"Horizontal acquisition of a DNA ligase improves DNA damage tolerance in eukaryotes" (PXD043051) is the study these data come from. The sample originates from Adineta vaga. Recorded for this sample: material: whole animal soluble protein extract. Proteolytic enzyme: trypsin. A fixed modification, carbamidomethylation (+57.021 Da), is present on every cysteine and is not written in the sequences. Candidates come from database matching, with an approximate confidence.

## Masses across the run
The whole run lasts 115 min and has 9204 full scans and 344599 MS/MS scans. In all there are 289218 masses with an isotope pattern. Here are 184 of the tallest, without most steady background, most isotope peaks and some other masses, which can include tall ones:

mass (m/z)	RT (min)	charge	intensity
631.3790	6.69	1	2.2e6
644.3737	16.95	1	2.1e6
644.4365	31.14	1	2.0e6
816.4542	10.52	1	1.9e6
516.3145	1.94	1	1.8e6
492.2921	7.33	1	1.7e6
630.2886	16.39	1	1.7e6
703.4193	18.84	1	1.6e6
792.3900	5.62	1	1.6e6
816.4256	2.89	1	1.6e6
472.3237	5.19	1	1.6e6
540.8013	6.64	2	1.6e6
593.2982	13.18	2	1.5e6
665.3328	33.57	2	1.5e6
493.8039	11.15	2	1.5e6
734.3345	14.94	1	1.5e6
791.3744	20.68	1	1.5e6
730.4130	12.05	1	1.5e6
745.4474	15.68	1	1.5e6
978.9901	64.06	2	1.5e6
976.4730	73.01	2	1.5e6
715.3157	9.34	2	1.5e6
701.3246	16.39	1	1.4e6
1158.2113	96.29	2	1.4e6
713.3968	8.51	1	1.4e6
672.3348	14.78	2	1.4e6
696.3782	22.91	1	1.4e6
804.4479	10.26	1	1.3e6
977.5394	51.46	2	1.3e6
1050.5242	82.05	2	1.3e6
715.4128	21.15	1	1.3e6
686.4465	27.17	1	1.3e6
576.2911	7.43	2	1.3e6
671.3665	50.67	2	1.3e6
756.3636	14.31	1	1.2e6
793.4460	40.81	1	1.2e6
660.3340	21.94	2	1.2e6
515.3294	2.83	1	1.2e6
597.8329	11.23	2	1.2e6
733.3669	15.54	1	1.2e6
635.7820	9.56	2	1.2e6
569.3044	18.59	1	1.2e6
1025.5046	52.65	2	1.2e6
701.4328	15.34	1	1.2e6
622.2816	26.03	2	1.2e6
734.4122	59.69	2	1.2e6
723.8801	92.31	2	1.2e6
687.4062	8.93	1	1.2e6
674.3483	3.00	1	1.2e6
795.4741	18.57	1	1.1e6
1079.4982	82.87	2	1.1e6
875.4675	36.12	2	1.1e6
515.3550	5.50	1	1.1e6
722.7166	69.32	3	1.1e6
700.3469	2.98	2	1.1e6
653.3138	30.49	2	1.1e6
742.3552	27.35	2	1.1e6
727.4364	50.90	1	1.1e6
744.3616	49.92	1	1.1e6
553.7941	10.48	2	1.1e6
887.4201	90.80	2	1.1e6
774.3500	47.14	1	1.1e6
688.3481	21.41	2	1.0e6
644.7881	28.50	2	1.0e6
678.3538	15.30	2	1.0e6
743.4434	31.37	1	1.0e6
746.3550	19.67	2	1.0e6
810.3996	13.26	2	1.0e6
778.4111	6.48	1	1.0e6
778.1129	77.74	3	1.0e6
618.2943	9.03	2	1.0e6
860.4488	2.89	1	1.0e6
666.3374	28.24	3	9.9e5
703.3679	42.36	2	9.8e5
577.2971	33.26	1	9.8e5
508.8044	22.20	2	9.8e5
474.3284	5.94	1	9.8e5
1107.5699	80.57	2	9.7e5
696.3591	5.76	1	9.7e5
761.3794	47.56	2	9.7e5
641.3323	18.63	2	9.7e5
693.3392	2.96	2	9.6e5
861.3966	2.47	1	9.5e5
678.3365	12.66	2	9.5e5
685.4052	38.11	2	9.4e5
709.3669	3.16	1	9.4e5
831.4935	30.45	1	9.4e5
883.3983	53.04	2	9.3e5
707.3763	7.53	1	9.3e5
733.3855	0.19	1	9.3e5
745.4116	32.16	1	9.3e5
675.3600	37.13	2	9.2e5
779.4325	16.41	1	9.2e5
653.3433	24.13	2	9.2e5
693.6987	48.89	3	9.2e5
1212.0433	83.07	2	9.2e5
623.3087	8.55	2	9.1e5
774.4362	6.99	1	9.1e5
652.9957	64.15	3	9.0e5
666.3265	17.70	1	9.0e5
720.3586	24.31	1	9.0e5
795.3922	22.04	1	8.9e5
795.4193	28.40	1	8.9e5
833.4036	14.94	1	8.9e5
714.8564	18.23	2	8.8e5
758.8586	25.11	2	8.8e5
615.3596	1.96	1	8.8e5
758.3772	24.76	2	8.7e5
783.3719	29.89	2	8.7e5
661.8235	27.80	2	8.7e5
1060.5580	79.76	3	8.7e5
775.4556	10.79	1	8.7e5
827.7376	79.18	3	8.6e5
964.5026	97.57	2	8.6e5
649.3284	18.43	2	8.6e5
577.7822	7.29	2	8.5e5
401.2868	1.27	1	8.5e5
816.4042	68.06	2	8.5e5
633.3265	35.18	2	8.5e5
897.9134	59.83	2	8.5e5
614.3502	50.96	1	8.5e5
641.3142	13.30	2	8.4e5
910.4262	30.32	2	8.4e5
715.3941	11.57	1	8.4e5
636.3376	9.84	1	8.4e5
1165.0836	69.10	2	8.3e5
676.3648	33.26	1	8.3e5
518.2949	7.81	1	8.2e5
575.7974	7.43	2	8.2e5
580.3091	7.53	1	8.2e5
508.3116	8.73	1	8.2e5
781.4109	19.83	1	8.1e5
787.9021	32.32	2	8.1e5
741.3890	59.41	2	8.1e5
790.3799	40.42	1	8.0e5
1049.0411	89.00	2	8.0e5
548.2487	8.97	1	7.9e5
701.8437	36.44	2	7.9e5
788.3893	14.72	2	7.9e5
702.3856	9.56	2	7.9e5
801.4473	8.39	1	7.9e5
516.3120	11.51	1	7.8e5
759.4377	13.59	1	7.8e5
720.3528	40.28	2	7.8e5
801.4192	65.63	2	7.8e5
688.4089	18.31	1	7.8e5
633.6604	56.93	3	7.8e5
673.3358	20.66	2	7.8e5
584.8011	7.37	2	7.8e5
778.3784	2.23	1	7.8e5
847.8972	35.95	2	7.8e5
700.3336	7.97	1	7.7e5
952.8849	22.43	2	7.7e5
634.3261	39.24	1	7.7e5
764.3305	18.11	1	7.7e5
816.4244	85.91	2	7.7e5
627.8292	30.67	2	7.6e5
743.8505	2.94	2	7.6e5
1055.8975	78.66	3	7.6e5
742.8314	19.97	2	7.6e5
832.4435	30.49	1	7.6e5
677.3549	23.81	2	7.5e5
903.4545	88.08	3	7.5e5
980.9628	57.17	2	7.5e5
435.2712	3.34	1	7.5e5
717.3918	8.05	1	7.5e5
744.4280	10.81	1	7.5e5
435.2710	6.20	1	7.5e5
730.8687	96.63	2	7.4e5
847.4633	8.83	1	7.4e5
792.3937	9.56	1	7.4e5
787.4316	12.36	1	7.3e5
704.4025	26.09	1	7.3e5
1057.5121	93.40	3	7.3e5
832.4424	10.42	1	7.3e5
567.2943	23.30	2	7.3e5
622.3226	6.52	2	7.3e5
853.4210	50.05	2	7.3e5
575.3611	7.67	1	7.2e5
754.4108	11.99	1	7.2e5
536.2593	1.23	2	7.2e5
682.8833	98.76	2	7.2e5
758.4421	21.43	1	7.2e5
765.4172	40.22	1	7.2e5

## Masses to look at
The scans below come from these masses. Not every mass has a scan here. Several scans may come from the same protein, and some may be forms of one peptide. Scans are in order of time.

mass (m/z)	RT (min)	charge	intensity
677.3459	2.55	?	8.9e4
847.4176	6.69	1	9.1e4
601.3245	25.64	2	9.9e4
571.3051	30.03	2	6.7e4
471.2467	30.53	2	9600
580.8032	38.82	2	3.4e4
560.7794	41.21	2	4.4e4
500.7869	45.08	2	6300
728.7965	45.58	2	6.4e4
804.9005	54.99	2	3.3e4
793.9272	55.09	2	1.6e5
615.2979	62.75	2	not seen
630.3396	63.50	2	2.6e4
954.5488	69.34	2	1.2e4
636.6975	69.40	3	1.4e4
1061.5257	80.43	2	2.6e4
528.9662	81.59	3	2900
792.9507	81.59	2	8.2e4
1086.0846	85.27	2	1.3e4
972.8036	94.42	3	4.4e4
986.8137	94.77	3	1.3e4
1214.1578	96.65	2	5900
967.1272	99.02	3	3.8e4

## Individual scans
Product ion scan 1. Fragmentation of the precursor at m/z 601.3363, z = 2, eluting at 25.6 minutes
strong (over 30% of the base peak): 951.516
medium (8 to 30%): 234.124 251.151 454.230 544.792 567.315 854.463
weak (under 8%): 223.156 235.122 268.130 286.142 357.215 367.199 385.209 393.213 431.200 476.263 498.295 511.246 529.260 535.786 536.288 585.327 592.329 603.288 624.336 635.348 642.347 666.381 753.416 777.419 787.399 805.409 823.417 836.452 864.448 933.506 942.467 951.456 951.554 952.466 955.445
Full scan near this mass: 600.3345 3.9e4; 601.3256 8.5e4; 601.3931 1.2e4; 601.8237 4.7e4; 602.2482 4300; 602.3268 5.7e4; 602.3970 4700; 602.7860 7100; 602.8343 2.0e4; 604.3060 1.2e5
Leading candidate: IHPTSVISGYK
P(correct): 0.99
Protein: T-complex protein 1 subunit alpha (BJG266_LOCUS24620, A0A815L867, Adineta steineri)
Annotation: 367.199 y3; 454.230 y4; 567.315 y5; 666.381 y6; 753.416 y7; 854.463 y8; 951.516 y9; 476.263 y9 2+; 544.792 y10 2+; 251.151 b2; 536.288 b5; 635.348 b6; 836.452 y8-H2O; 933.506 y9-H2O; 535.786 y10-H2O 2+; 223.156 a2; 592.329 parent-H2O 2+; 268.130 int. PTS-H2O; 286.142 int. PTS; 357.215 int. VISG; 385.209 int. PTSV; 498.295 int. PTSVI; 585.327 int. PTSVIS

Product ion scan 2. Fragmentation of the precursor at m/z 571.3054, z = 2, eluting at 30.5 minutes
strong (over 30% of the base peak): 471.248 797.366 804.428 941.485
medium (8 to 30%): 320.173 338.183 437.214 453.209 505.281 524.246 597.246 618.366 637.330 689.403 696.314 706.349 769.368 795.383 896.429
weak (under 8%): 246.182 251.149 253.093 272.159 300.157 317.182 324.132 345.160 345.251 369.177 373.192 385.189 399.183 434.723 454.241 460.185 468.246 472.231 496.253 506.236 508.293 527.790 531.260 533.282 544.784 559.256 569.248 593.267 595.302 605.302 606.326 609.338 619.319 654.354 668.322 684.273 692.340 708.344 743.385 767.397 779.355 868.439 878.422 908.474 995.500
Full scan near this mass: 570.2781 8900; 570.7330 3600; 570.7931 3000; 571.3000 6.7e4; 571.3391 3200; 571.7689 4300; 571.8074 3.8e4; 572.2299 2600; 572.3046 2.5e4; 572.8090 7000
Leading candidate: SIHDALCVVK
P(correct): 0.99
Protein: T-complex protein 1 subunit alpha (BJG266_LOCUS24620, A0A815L867, Adineta steineri)
Annotation: 246.182 y2; 345.251 y3; 505.281 y4; 618.366 y5; 689.403 y6; 804.428 y7; 941.485 y8; 471.248 y8 2+; 527.790 y9 2+; 338.183 b3; 453.209 b4; 524.246 b5; 637.330 b6; 797.366 b7; 399.183 b7 2+; 896.429 b8; 995.500 b9; 320.173 b3-H2O; 506.236 b5-H2O; 619.319 b6-H2O; 779.355 b7-H2O; 878.422 b8-H2O; 496.253 a5; 609.338 a6; 769.368 a7; 868.439 a8; 251.149 int. IH; 253.093 int. HD; 300.157 int. DAL; 324.132 int. HDA; 345.160 int. ALC; 373.192 int. LCV; 437.214 int. IHDA; 460.185 int. DALC

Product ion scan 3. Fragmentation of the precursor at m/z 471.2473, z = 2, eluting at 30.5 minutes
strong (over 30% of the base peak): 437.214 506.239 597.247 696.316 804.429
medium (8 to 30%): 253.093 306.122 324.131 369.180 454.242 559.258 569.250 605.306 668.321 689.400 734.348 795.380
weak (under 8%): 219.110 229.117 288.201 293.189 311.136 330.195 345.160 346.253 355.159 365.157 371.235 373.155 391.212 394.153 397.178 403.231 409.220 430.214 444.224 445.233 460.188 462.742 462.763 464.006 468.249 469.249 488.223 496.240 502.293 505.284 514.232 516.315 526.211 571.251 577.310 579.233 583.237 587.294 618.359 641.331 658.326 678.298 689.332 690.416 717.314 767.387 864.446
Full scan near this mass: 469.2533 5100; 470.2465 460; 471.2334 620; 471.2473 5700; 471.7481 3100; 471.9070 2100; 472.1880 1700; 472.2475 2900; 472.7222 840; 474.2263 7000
Against scan 2, the neutral mass is about 200.12 Da lighter. The peaks in common include that scan's y4, y5, y6 and y7. Moved by the same mass: that scan's b4 to 253.093 (b2 here), b5 to 324.131 (b3 here), b6 to 437.214 (b4 here), b7 to 597.247 (b5 here), b8 to 696.316 (b6 here).
Leading candidate: HDALCVVK
P(correct): 0.99
Protein: T-complex protein 1 subunit alpha (BJG266_LOCUS24620, A0A815L867, Adineta steineri)
Annotation: 505.284 y4; 618.359 y5; 689.400 y6; 804.429 y7; 253.093 b2; 324.131 b3; 437.214 b4; 219.110 b4 2+; 597.247 b5; 696.316 b6; 795.380 b7; 306.122 b3-H2O; 579.233 b5-H2O; 678.298 b6-H2O; 409.220 a4; 569.250 a5; 668.321 a6; 767.387 a7; 345.160 int. ALC; 444.224 int. ALCV; 460.188 int. DALC

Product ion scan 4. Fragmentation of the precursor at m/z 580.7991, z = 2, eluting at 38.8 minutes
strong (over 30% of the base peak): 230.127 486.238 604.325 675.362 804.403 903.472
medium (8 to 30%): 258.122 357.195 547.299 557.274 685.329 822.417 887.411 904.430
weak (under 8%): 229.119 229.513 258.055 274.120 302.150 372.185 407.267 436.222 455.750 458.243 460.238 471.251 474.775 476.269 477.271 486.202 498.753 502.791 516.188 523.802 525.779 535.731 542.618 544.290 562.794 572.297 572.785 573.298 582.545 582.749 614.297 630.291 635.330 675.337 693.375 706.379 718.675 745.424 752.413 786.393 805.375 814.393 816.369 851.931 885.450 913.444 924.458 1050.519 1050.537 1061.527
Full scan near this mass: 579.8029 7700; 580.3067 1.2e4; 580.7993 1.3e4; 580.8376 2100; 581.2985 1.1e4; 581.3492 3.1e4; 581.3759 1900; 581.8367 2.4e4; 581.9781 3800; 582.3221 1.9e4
Leading candidate: unknown

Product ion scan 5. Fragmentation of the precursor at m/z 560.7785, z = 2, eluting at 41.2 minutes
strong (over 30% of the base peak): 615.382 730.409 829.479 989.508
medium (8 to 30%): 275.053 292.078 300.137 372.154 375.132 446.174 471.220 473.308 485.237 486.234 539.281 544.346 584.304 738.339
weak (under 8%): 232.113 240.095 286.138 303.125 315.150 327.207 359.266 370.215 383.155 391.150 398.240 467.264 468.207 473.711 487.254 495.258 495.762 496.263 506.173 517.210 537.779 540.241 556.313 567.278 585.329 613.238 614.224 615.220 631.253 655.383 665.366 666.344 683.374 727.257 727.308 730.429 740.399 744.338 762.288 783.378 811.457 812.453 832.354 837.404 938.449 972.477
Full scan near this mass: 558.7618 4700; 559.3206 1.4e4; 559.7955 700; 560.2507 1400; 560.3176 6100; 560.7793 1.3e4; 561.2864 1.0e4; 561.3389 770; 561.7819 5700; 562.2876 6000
Leading candidate: MCVDAANLVK
P(correct): 0.99
Protein: T-complex protein 1 subunit alpha (BJG266_LOCUS24620, A0A815L867, Adineta steineri)
Annotation: 359.266 y3; 473.308 y4; 544.346 y5; 615.382 y6; 730.409 y7; 829.479 y8; 989.508 y9; 495.258 y9 2+; 292.078 b2; 391.150 b3; 506.173 b4; 762.288 b7; 812.453 y8-NH3; 972.477 y9-NH3; 286.138 int. VDA; 372.154 int. DAAN; 375.132 int. CVD; 398.240 int. ANLV; 495.762 y9 2+ isotope; 496.263 y9 2+ 2nd isotope

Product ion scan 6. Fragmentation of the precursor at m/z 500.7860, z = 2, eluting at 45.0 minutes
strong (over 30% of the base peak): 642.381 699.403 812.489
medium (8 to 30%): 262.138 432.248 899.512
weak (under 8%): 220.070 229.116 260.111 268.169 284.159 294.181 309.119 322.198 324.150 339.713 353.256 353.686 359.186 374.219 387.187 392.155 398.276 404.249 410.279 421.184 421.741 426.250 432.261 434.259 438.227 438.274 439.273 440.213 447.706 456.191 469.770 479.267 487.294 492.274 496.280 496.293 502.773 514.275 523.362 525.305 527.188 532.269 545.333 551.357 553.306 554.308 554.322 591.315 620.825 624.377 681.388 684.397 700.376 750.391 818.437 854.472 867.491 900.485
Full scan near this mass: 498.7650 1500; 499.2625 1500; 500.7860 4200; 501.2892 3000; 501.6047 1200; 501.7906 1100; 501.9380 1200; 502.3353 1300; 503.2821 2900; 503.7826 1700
Leading candidate: TSLGPLGLDK
P(correct): 0.99
Protein: T-complex protein 1 subunit alpha (BJG266_LOCUS24620, A0A815L867, Adineta steineri)
Annotation: 262.138 y2; 432.248 y4; 545.333 y5; 642.381 y6; 699.403 y7; 812.489 y8; 899.512 y9; 359.186 b4; 854.472 b9; 624.377 y6-H2O; 681.388 y7-H2O; 284.159 b3-H2O; 438.227 b5-H2O; 492.274 parent-NH3 2+; 229.116 int. LD; 496.280 int. PLGLD

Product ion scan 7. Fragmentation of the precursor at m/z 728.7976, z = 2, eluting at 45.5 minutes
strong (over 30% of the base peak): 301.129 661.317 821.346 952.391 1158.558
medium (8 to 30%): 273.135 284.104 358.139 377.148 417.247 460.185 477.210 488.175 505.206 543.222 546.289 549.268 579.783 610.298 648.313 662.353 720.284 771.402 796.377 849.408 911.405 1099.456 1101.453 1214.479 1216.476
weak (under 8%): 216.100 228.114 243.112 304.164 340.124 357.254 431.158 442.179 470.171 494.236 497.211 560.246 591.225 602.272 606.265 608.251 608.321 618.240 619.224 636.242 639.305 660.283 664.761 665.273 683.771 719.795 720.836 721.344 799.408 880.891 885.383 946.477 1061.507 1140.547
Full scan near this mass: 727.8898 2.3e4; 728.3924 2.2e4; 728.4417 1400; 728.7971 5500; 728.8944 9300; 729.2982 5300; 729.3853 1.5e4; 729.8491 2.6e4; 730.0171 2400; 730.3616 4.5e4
Leading candidate: GANDFMCDEIER
P(correct): 0.99
Protein: T-complex protein 1 subunit alpha (BJG266_LOCUS24620, A0A815L867, Adineta steineri)
Annotation: 304.164 y2; 417.247 y3; 546.289 y4; 661.317 y5; 821.346 y6; 952.391 y7; 1099.456 y8; 1214.479 y9; 664.761 y10 2+; 243.112 b3; 358.139 b4; 505.206 b5; 636.242 b6; 340.124 b4-H2O; 488.175 b5-NH3; 618.240 b6-H2O; 619.224 b6-NH3; 477.210 a5; 608.251 a6; 719.795 parent-H2O 2+; 720.284 parent-NH3 2+; 377.148 int. NDF

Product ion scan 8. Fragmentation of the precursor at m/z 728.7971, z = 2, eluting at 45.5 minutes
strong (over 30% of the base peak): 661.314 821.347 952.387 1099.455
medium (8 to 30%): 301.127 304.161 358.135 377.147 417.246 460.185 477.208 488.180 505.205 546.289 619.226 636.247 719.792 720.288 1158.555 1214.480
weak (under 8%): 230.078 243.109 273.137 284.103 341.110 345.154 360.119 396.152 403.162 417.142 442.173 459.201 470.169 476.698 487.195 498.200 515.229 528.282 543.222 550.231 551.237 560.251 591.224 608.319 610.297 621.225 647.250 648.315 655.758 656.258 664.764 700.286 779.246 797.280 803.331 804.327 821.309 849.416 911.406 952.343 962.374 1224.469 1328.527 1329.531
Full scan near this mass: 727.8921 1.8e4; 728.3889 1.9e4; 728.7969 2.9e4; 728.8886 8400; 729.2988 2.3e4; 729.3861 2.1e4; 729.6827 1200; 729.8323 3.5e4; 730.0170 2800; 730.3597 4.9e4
The same precursor as scan 7 and at about the same time. The peaks in common include scan 7's y3, y4, y5, y6, y7, y8, y9 and y10 2+.
Leading candidate: GANDFMCDEIER
P(correct): 0.99
Protein: T-complex protein 1 subunit alpha (BJG266_LOCUS24620, A0A815L867, Adineta steineri)
Annotation: 304.161 y2; 417.246 y3; 546.289 y4; 661.314 y5; 821.347 y6; 952.387 y7; 476.698 y7 2+; 1099.455 y8; 550.231 y8 2+; 1214.480 y9; 1328.527 y10; 664.764 y10 2+; 700.286 y11 2+; 243.109 b3; 358.135 b4; 505.205 b5; 636.247 b6; 528.282 y4-H2O; 803.331 y6-H2O; 804.327 y6-NH3; 655.758 y10-H2O 2+; 656.258 y10-NH3 2+; 341.110 b4-NH3; 487.195 b5-H2O; 488.180 b5-NH3; 779.246 b7-NH3; 477.208 a5; 719.792 parent-H2O 2+; 720.288 parent-NH3 2+; 230.078 int. ND; 377.147 int. NDF; 1329.531 y10 isotope

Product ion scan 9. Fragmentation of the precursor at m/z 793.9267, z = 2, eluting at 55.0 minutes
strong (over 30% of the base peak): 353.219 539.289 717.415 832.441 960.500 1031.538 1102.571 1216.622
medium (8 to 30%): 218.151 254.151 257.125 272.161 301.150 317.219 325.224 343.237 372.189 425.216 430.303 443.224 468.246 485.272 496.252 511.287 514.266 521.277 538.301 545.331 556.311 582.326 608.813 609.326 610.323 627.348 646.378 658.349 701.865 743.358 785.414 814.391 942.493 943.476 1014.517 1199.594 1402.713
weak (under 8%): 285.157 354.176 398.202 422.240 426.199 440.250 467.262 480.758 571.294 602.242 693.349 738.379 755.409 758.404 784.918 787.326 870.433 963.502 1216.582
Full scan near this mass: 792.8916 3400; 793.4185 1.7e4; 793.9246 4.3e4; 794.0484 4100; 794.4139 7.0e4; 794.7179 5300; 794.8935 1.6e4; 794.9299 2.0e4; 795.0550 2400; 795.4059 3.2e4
Leading candidate: ALSVNAAQDATDLVAK
P(correct): 0.99
Protein: a variant or close relative of T-complex protein 1 subunit alpha (BJG266_LOCUS24620, A0A815L867, Adineta steineri)
Annotation: 218.151 y2; 317.219 y3; 430.303 y4; 545.331 y5; 646.378 y6; 717.415 y7; 832.441 y8; 960.500 y9; 480.758 y9 2+; 1031.538 y10; 1102.571 y11; 1216.622 y12; 608.813 y12 2+; 658.349 y13 2+; 1402.713 y14; 701.865 y14 2+; 758.404 y15 2+; 272.161 b3; 485.272 b5; 556.311 b6; 627.348 b7; 755.409 b8; 870.433 b9; 942.493 y9-H2O; 943.476 y9-NH3; 1014.517 y10-NH3; 1199.594 y12-NH3; 693.349 y14-NH3 2+; 254.151 b3-H2O; 353.219 b4-H2O; 467.262 b5-H2O; 468.246 b5-NH3; 538.301 b6-H2O; 539.289 b6-NH3; 610.323 b7-NH3; 738.379 b8-NH3; 784.918 parent-H2O 2+; 785.414 parent-NH3 2+; 257.125 int. NAA; 285.157 int. VNA; 301.150 int. SVN; 372.189 int. SVNA

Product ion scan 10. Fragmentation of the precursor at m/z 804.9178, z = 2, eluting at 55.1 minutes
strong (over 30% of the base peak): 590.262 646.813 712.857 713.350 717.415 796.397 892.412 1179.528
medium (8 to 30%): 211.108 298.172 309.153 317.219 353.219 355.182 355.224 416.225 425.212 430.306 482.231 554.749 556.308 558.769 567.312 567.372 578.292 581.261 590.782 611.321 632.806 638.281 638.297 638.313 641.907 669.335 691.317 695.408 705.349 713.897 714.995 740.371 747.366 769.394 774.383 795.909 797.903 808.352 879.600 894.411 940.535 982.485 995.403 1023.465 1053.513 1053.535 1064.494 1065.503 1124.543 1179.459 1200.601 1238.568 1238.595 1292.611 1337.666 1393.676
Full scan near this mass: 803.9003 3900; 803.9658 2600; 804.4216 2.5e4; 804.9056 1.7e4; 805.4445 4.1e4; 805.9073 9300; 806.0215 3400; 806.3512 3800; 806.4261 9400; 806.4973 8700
Relative to scan 9, this peptide measures about 21.98 Da heavier. Recurring here: scan 9's b6, y3, y4 and y7. Moved by the same mass: scan 9's b9 to 892.412, y9 to 982.485, y10 to 1053.513, y11 to 1124.543, y12 to 1238.595.
Leading candidate: ALSVNAAQDATDLVAK and a sodium ion in place of a proton (+21.982 Da), position not fixed by the fragments
P(correct): 0.90
Protein: a variant or close relative of T-complex protein 1 subunit alpha (BJG266_LOCUS24620, A0A815L867, Adineta steineri)
Annotation: 317.219 y3; 430.306 y4; 717.415 y7; 982.485 y9; 1053.513 y10; 1124.543 y11; 1238.595 y12; 1337.666 y13; 669.335 y13 2+; 712.857 y14 2+; 769.394 y15 2+; 556.308 b6; 892.412 b9; 1064.494 b11; 1179.528 b12; 1292.611 b13; 353.219 b4-H2O; 795.909 parent-H2O 2+; 796.397 parent-NH3 2+; 1065.503 b11 isotope

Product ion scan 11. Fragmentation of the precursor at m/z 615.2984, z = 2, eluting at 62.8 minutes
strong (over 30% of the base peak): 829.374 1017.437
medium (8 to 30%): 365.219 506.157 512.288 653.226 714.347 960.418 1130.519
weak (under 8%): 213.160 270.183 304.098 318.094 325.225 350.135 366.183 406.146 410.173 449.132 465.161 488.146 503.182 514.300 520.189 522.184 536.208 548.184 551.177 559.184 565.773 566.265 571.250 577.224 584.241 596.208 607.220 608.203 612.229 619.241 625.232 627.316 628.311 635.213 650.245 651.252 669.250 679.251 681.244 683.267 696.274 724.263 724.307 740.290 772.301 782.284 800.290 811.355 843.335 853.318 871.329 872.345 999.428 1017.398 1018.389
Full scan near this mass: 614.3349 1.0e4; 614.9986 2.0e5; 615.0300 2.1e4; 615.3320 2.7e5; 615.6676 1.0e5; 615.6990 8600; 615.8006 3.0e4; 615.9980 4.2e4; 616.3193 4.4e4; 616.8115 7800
Leading candidate: VIGMDADYFAK
P(correct): 0.85
Alternatives: other (prob. 0.15)
Annotation: 365.219 y3; 714.347 y6; 829.374 y7; 960.418 y8; 1017.437 y9; 1130.519 y10; 213.160 b2; 270.183 b3; 811.355 y7-H2O; 999.428 y9-H2O; 304.098 int. GMD; 350.135 int. ADY; 465.161 int. DADY

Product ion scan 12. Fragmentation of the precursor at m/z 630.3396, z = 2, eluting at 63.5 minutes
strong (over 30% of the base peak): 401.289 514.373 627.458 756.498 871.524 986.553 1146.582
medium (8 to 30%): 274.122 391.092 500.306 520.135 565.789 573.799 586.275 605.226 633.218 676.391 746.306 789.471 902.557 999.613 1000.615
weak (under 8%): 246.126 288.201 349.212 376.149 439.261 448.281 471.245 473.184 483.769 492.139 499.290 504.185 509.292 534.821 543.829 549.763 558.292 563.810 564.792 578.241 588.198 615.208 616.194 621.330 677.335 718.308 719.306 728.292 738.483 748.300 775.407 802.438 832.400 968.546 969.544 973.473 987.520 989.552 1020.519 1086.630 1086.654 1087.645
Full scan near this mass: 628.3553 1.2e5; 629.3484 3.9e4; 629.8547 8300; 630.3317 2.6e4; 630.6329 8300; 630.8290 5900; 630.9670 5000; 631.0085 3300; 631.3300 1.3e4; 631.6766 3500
Leading candidate: ICDDELILIR
P(correct): 0.99
Protein: T-complex protein 1 subunit alpha (BJG266_LOCUS24620, A0A815L867, Adineta steineri)
Annotation: 288.201 y2; 401.289 y3; 514.373 y4; 627.458 y5; 756.498 y6; 871.524 y7; 986.553 y8; 1146.582 y9; 573.799 y9 2+; 274.122 b2; 504.185 b4; 633.218 b5; 746.306 b6; 738.483 y6-H2O; 968.546 y8-H2O; 564.792 y9-H2O 2+; 615.208 b5-H2O; 728.292 b6-H2O; 246.126 a2; 605.226 a5; 718.308 a6; 621.330 parent-H2O 2+; 391.092 int. CDD; 471.245 int. DELI; 520.135 int. CDDE; 969.544 y8-H2O isotope

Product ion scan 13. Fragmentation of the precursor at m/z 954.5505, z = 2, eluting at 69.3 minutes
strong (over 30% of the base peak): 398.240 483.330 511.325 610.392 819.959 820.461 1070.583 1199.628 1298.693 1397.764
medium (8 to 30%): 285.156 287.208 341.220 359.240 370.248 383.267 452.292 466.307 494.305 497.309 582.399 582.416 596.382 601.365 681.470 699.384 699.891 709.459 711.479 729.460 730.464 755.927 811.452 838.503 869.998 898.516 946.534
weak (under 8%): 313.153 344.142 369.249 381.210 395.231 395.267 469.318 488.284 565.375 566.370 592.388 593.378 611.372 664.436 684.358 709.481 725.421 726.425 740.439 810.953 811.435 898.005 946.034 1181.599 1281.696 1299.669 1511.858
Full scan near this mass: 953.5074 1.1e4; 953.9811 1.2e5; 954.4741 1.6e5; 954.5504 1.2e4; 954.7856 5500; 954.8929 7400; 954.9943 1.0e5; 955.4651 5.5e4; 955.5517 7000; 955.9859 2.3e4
Leading candidate: LGVQIVVEDPEKLEAIR
P(correct): 0.99
Protein: T-complex protein 1 subunit alpha (BJG266_LOCUS24620, A0A815L867, Adineta steineri)
Annotation: 359.240 y3; 488.284 y4; 601.365 y5; 729.460 y6; 1070.583 y9; 1199.628 y10; 1298.693 y11; 1397.764 y12; 699.384 y12 2+; 755.927 y13 2+; 819.959 y14 2+; 898.005 y16 2+; 398.240 b4; 511.325 b5; 610.392 b6; 709.459 b7; 838.503 b8; 810.953 b15 2+; 811.435 y14-NH3 2+; 381.210 b4-NH3; 370.248 a4; 483.330 a5; 582.399 a6; 681.470 a7; 946.034 parent-NH3 2+; 285.156 int. GVQ; 341.220 int. VQI; 344.142 int. VED; 699.891 y12 2+ isotope; 820.461 y14 2+ isotope

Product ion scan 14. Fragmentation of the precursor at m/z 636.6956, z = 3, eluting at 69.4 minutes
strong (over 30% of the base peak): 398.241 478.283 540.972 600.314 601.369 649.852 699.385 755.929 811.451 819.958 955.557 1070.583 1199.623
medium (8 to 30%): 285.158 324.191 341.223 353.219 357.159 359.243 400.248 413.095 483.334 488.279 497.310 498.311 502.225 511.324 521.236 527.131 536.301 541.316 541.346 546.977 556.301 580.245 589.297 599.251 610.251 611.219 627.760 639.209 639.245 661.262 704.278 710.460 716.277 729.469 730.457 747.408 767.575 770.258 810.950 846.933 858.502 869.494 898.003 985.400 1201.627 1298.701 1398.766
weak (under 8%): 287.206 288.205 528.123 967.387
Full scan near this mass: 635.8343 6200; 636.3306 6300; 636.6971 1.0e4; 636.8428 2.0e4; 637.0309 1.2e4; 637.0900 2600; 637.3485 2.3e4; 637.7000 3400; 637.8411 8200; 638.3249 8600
Same neutral mass as scan 13, at another charge and at about the same time. Recurring here: scan 13's y6, y9, y10, y11, y12 2+, y13 2+, y14 2+ and y16 2+.
Leading candidate: LGVQIVVEDPEKLEAIR
P(correct): 0.99
Protein: T-complex protein 1 subunit alpha (BJG266_LOCUS24620, A0A815L867, Adineta steineri)
Annotation: 288.205 y2; 359.243 y3; 488.279 y4; 601.369 y5; 729.469 y6; 858.502 y7; 955.557 y8; 478.283 y8 2+; 1070.583 y9; 1199.623 y10; 600.314 y10 2+; 1298.701 y11; 649.852 y11 2+; 699.385 y12 2+; 755.929 y13 2+; 819.958 y14 2+; 546.977 y14 3+; 869.494 y15 2+; 898.003 y16 2+; 398.241 b4; 511.324 b5; 810.950 b15 2+; 747.408 y13-NH3 2+; 811.451 y14-NH3 2+; 285.158 int. GVQ

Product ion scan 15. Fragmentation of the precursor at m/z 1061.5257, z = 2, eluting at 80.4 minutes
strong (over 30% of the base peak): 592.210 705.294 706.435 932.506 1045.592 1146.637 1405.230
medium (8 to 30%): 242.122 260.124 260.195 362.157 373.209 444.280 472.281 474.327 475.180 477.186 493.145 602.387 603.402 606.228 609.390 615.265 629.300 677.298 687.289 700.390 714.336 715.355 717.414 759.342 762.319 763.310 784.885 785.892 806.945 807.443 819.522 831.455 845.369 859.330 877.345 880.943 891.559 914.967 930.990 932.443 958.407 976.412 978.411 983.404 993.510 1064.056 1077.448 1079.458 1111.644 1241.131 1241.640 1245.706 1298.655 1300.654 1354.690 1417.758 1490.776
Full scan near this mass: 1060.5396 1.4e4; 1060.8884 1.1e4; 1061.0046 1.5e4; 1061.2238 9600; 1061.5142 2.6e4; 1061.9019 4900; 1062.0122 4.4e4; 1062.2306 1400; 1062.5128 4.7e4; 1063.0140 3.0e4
Leading candidate: MMVDDIGDVTITNDGATILK
P(correct): 0.99
Protein: T-complex protein 1 subunit alpha (BJG266_LOCUS24620, A0A815L867, Adineta steineri)
Annotation: 260.195 y2; 474.327 y4; 602.387 y6; 717.414 y7; 831.455 y8; 932.506 y9; 1045.592 y10; 1146.637 y11; 1245.706 y12; 1417.758 y14; 880.943 y17 2+; 362.157 b3; 477.186 b4; 592.210 b5; 705.294 b6; 762.319 b7; 877.345 b8; 976.412 b9; 1077.448 b10; 700.390 y7-NH3; 687.289 b6-H2O; 859.330 b8-H2O; 958.407 b9-H2O; 677.298 a6
Further peaks fit a co-eluting peptide: TTGIVLDSGDGVTHDVPIYEGYALPHAILR [z=3] - 260.124 b3; 373.209 b4; 706.435 y6; 819.522 y7

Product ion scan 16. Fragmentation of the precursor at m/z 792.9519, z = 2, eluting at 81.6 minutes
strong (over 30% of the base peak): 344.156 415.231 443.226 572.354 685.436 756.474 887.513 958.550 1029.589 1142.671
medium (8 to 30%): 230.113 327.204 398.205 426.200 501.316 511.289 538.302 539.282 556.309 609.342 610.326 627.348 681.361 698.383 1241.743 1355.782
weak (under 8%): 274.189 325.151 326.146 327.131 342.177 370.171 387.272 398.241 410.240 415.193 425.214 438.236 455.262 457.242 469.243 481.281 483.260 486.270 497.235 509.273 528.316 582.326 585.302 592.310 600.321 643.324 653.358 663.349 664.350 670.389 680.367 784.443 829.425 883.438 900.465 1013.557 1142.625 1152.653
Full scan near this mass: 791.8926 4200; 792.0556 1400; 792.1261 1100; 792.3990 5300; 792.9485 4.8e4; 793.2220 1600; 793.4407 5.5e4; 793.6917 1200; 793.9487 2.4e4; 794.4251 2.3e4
Leading candidate: TQNVLAAMAIANIVR
P(correct): 0.99
Protein: T-complex protein 1 subunit alpha (BJG266_LOCUS24620, A0A815L867, Adineta steineri)
Annotation: 274.189 y2; 387.272 y3; 501.316 y4; 572.354 y5; 685.436 y6; 756.474 y7; 887.513 y8; 958.550 y9; 1029.589 y10; 1142.671 y11; 1241.743 y12; 1355.782 y13; 230.113 b2; 344.156 b3; 443.226 b4; 556.309 b5; 627.348 b6; 698.383 b7; 829.425 b8; 900.465 b9; 326.146 b3-H2O; 327.131 b3-NH3; 425.214 b4-H2O; 426.200 b4-NH3; 538.302 b5-H2O; 539.282 b5-NH3; 609.342 b6-H2O; 610.326 b6-NH3; 680.367 b7-H2O; 681.361 b7-NH3; 883.438 b9-NH3; 415.231 a4; 528.316 a5; 670.389 a7; 784.443 parent-NH3 2+; 327.204 int. NVL; 342.177 int. QNV; 398.241 int. NVLA; 455.262 int. QNVL

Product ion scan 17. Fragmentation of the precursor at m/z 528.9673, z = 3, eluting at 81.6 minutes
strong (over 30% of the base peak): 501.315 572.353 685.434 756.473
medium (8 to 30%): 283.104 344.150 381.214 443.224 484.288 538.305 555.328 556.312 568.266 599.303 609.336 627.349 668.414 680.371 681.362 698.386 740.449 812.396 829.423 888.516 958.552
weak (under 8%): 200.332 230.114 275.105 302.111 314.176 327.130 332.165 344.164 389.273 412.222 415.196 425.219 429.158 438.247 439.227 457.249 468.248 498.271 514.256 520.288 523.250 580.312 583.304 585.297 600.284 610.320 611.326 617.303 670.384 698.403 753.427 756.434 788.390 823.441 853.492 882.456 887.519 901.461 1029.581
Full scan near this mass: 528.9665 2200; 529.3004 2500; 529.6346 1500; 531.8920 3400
Same neutral mass as scan 16, at another charge and at about the same time. Recurring here: that scan's b8, y4, y5, y6, y7, y8, y9 and y10.
Leading candidate: TQNVLAAMAIANIVR
P(correct): 0.99
Protein: T-complex protein 1 subunit alpha (BJG266_LOCUS24620, A0A815L867, Adineta steineri)
Annotation: 501.315 y4; 572.353 y5; 685.434 y6; 756.473 y7; 887.519 y8; 958.552 y9; 1029.581 y10; 230.114 b2; 443.224 b4; 556.312 b5; 627.349 b6; 698.386 b7; 829.423 b8; 484.288 y4-NH3; 555.328 y5-NH3; 668.414 y6-NH3; 327.130 b3-NH3; 425.219 b4-H2O; 538.305 b5-H2O; 609.336 b6-H2O; 610.320 b6-NH3; 680.371 b7-H2O; 681.362 b7-NH3; 812.396 b8-NH3; 882.456 b9-H2O

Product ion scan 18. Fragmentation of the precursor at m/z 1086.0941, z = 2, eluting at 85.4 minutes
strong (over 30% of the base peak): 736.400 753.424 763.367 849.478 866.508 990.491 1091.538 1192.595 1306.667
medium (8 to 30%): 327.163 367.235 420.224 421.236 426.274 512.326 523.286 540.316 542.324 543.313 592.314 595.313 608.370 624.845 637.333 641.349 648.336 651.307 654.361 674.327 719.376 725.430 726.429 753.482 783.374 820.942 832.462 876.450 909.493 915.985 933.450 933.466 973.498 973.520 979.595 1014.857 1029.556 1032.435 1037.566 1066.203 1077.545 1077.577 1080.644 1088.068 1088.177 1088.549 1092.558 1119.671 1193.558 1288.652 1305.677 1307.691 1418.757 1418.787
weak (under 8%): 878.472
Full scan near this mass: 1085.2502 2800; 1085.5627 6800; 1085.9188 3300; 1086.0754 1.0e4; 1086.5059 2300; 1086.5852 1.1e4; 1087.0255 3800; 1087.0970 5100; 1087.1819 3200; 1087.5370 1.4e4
Leading candidate: LLNAGANVILTTGGIDDLCLK
P(correct): 0.99
Protein: T-complex protein 1 subunit alpha (BJG266_LOCUS24620, A0A815L867, Adineta steineri)
Annotation: 420.224 y3; 648.336 y5; 763.367 y6; 876.450 y7; 933.466 y8; 990.491 y9; 1091.538 y10; 1192.595 y11; 1305.677 y12; 1418.757 y13; 915.985 y18 2+; 1029.556 y20 2+; 540.316 b6; 654.361 b7; 753.424 b8; 866.508 b9; 979.595 b10; 1080.644 b11; 1288.652 y12-NH3; 523.286 b6-NH3; 637.333 b7-NH3; 736.400 b8-NH3; 849.478 b9-NH3; 725.430 a8; 1077.577 parent-NH3 2+

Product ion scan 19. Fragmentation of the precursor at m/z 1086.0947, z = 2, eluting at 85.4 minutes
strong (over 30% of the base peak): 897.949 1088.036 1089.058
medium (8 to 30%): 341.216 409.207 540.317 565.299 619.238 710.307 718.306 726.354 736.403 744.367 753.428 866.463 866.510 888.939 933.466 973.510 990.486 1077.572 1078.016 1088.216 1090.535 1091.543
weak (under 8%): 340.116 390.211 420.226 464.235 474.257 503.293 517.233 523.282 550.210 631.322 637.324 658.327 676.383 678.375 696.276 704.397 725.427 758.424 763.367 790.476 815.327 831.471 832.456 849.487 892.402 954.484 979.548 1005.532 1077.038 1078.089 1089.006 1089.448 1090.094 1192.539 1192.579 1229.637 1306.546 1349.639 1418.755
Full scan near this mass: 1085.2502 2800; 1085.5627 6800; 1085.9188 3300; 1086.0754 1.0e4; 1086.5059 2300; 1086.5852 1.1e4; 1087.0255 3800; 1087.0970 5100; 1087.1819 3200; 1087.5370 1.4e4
The same precursor as scan 18 and at about the same time. Shared peaks include scan 18's b9, y3, y6, y8, y9, y10, y11 and y13.
Leading candidate: LLNAGANVILTTGGIDDLCLK
P(correct): 0.99
Protein: T-complex protein 1 subunit alpha (BJG266_LOCUS24620, A0A815L867, Adineta steineri)
Annotation: 420.226 y3; 763.367 y6; 933.466 y8; 990.486 y9; 1091.543 y10; 1192.579 y11; 1418.755 y13; 341.216 b3; 540.317 b6; 753.428 b8; 866.510 b9; 631.322 y5-NH3; 523.282 b6-NH3; 637.324 b7-NH3; 736.403 b8-NH3; 849.487 b9-NH3; 725.427 a8; 1077.572 parent-NH3 2+

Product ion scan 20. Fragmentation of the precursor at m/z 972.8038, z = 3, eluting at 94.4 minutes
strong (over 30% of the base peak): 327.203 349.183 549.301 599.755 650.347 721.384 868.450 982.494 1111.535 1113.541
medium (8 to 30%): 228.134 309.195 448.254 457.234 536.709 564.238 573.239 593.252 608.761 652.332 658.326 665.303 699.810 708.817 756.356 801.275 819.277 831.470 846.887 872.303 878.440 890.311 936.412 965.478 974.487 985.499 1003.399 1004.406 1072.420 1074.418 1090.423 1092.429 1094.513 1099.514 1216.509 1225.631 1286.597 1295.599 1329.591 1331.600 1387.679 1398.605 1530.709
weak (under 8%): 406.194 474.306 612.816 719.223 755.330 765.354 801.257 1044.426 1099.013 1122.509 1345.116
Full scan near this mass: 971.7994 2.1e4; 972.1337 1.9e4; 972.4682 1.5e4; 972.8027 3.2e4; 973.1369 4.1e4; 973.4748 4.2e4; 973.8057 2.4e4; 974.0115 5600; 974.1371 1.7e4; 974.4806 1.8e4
Leading candidate: QVVPGGGCCETALSIYLENFATTVSSR
P(correct): 0.99
Protein: T-complex protein 1 subunit alpha (BJG266_LOCUS24620, A0A815L867, Adineta steineri)
Annotation: 349.183 y3; 448.254 y4; 549.301 y5; 650.347 y6; 721.384 y7; 868.450 y8; 982.494 y9; 1111.535 y10; 612.816 y11 2+; 1387.679 y12; 1295.599 y24 2+; 228.134 b2; 327.203 b3; 1044.426 b10; 1216.509 b12; 1329.591 b13; 965.478 y9-NH3; 1094.513 y10-NH3; 1286.597 y24-H2O 2+; 309.195 b3-H2O; 1398.605 b14-H2O; 406.194 int. YLE

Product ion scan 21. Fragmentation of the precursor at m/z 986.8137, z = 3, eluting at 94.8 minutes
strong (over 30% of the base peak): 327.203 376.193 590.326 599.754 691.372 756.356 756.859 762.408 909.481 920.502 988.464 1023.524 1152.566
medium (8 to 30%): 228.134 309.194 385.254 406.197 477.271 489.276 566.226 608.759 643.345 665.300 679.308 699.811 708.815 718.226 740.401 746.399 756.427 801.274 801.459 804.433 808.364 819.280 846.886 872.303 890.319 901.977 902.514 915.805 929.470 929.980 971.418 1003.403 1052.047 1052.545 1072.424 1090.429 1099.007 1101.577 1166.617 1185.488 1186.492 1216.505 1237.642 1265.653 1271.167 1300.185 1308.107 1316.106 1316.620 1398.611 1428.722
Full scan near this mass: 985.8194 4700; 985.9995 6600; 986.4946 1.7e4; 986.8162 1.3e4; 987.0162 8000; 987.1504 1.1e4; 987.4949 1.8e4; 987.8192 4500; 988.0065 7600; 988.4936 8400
Leading candidate: QVVPGGGCCETALSIYLEN[Deamidated]FAITVNSR isolated at M+2
P(correct): 0.45
Alternatives: QVVPGGGCCETALSIYLENFAITVNSR isolated at M+3 (prob. 0.10); other (prob. 0.45)
Protein: a variant or close relative of T-complex protein 1 subunit alpha (BJG266_LOCUS24620, A0A815L867, Adineta steineri), if the peptide is right
Annotation, assuming the first: 376.193 y3; 228.134 b2; 327.203 b3; 1216.505 b12; 309.194 b3-H2O; 1398.611 b14-H2O

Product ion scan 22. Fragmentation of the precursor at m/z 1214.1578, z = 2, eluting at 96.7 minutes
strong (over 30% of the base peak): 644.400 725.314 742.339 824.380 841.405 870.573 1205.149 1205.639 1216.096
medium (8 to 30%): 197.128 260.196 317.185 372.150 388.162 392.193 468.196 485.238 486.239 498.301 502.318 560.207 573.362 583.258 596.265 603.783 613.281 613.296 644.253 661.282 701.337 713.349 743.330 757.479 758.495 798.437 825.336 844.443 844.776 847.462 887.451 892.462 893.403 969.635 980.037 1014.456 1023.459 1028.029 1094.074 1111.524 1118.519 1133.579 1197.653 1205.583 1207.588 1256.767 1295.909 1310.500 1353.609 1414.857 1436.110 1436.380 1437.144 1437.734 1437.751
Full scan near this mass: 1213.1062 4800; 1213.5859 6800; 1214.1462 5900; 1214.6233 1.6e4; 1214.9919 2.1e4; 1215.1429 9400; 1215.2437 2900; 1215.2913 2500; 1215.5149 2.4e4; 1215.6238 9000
Leading candidate: QLQDQEVGDGTTSVVIIAAELLK
P(correct): 0.99
Protein: T-complex protein 1 subunit alpha (BJG266_LOCUS24620, A0A815L867, Adineta steineri)
Annotation: 260.196 y2; 502.318 y4; 573.362 y5; 644.400 y6; 757.479 y7; 870.573 y8; 969.635 y9; 1256.767 y12; 1414.857 y14; 485.238 b4; 613.296 b5; 742.339 b6; 841.405 b7; 596.265 b5-NH3; 725.314 b6-NH3; 824.380 b7-NH3; 1205.149 parent-H2O 2+; 1205.639 parent-NH3 2+; 372.150 int. QDQ

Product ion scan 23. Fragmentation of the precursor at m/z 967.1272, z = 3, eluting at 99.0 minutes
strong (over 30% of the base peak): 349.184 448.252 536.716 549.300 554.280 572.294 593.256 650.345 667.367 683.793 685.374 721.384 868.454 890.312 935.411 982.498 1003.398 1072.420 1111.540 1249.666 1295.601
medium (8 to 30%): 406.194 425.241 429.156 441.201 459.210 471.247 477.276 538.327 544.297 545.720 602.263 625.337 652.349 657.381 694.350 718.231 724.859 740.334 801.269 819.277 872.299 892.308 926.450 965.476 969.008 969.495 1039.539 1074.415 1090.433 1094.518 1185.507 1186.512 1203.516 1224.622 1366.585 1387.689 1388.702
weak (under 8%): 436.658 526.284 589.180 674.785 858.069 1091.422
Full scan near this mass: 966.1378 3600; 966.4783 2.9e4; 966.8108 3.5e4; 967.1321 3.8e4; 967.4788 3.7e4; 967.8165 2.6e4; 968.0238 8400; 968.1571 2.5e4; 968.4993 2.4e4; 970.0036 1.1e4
Against scan 20, this peptide measures about 17.03 Da lighter. Shared peaks include that scan's y5, y6, y7, y8, y9, y10, y12 and y24 2+.
Leading candidate: [Gln->pyro-Glu]-QVVPGGGCCETALSIYLENFATTVSSR
P(correct): 0.90
Protein: T-complex protein 1 subunit alpha (BJG266_LOCUS24620, A0A815L867, Adineta steineri)
Annotation: 349.184 y3; 448.252 y4; 549.300 y5; 650.345 y6; 721.384 y7; 868.454 y8; 982.498 y9; 1111.540 y10; 1224.622 y11; 1387.689 y12; 694.350 y12 2+; 1295.601 y24 2+; 965.476 y9-NH3; 1094.518 y10-NH3; 429.156 int. PGGGC; 1388.702 y12 isotope

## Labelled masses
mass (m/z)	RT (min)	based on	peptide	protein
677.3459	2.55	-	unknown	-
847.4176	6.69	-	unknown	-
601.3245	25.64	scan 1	IHPTSVISGYK	T-complex protein 1 subunit alpha (A0A815L867)
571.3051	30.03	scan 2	SIHDALCVVK	T-complex protein 1 subunit alpha (A0A815L867)
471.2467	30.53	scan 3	HDALCVVK	T-complex protein 1 subunit alpha (A0A815L867)
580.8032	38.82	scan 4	unknown	-
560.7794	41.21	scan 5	MCVDAANLVK	T-complex protein 1 subunit alpha (A0A815L867)
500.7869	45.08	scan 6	TSLGPLGLDK	T-complex protein 1 subunit alpha (A0A815L867)
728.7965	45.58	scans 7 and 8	GANDFMCDEIER	T-complex protein 1 subunit alpha (A0A815L867)
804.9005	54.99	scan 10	ALSVNAAQDATDLVAK with a sodium ion in place of a proton (+21.982 Da); the site is not settled	a variant or close relative of T-complex protein 1 subunit alpha (A0A815L867)
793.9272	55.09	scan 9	ALSVNAAQDATDLVAK	a variant or close relative of T-complex protein 1 subunit alpha (A0A815L867)
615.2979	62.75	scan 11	VIGMDADYFAK	-
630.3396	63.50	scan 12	ICDDELILIR	T-complex protein 1 subunit alpha (A0A815L867)
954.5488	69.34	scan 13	LGVQIVVEDPEKLEAIR	T-complex protein 1 subunit alpha (A0A815L867)
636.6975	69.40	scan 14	LGVQIVVEDPEKLEAIR	T-complex protein 1 subunit alpha (A0A815L867)
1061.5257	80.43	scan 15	MMVDDIGDVTITNDGATILK	T-complex protein 1 subunit alpha (A0A815L867)
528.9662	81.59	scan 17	TQNVLAAMAIANIVR	T-complex protein 1 subunit alpha (A0A815L867)
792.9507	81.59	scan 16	TQNVLAAMAIANIVR	T-complex protein 1 subunit alpha (A0A815L867)
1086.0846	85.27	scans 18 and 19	LLNAGANVILTTGGIDDLCLK	T-complex protein 1 subunit alpha (A0A815L867)
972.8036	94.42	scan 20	QVVPGGGCCETALSIYLENFATTVSSR	T-complex protein 1 subunit alpha (A0A815L867)
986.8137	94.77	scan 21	QVVPGGGCCETALSIYLEN[Deamidated]FAITVNSR isolated at M+2 (only a guess)	a variant or close relative of T-complex protein 1 subunit alpha (A0A815L867), if the peptide is right
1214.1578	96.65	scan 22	QLQDQEVGDGTTSVVIIAAELLK	T-complex protein 1 subunit alpha (A0A815L867)
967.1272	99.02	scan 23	[Gln->pyro-Glu]-QVVPGGGCCETALSIYLENFATTVSSR	T-complex protein 1 subunit alpha (A0A815L867)

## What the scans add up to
- Scans 1, 2, 3, 5, 6, 7, 8, 9, 10, 12, 13, 14, 15, 16, 17, 18, 19, 20, 22 and 23: 14 peptides of T-complex protein 1 subunit alpha (BJG266_LOCUS24620, A0A815L867, Adineta steineri) or of its close relatives. Scan 21 may belong here too.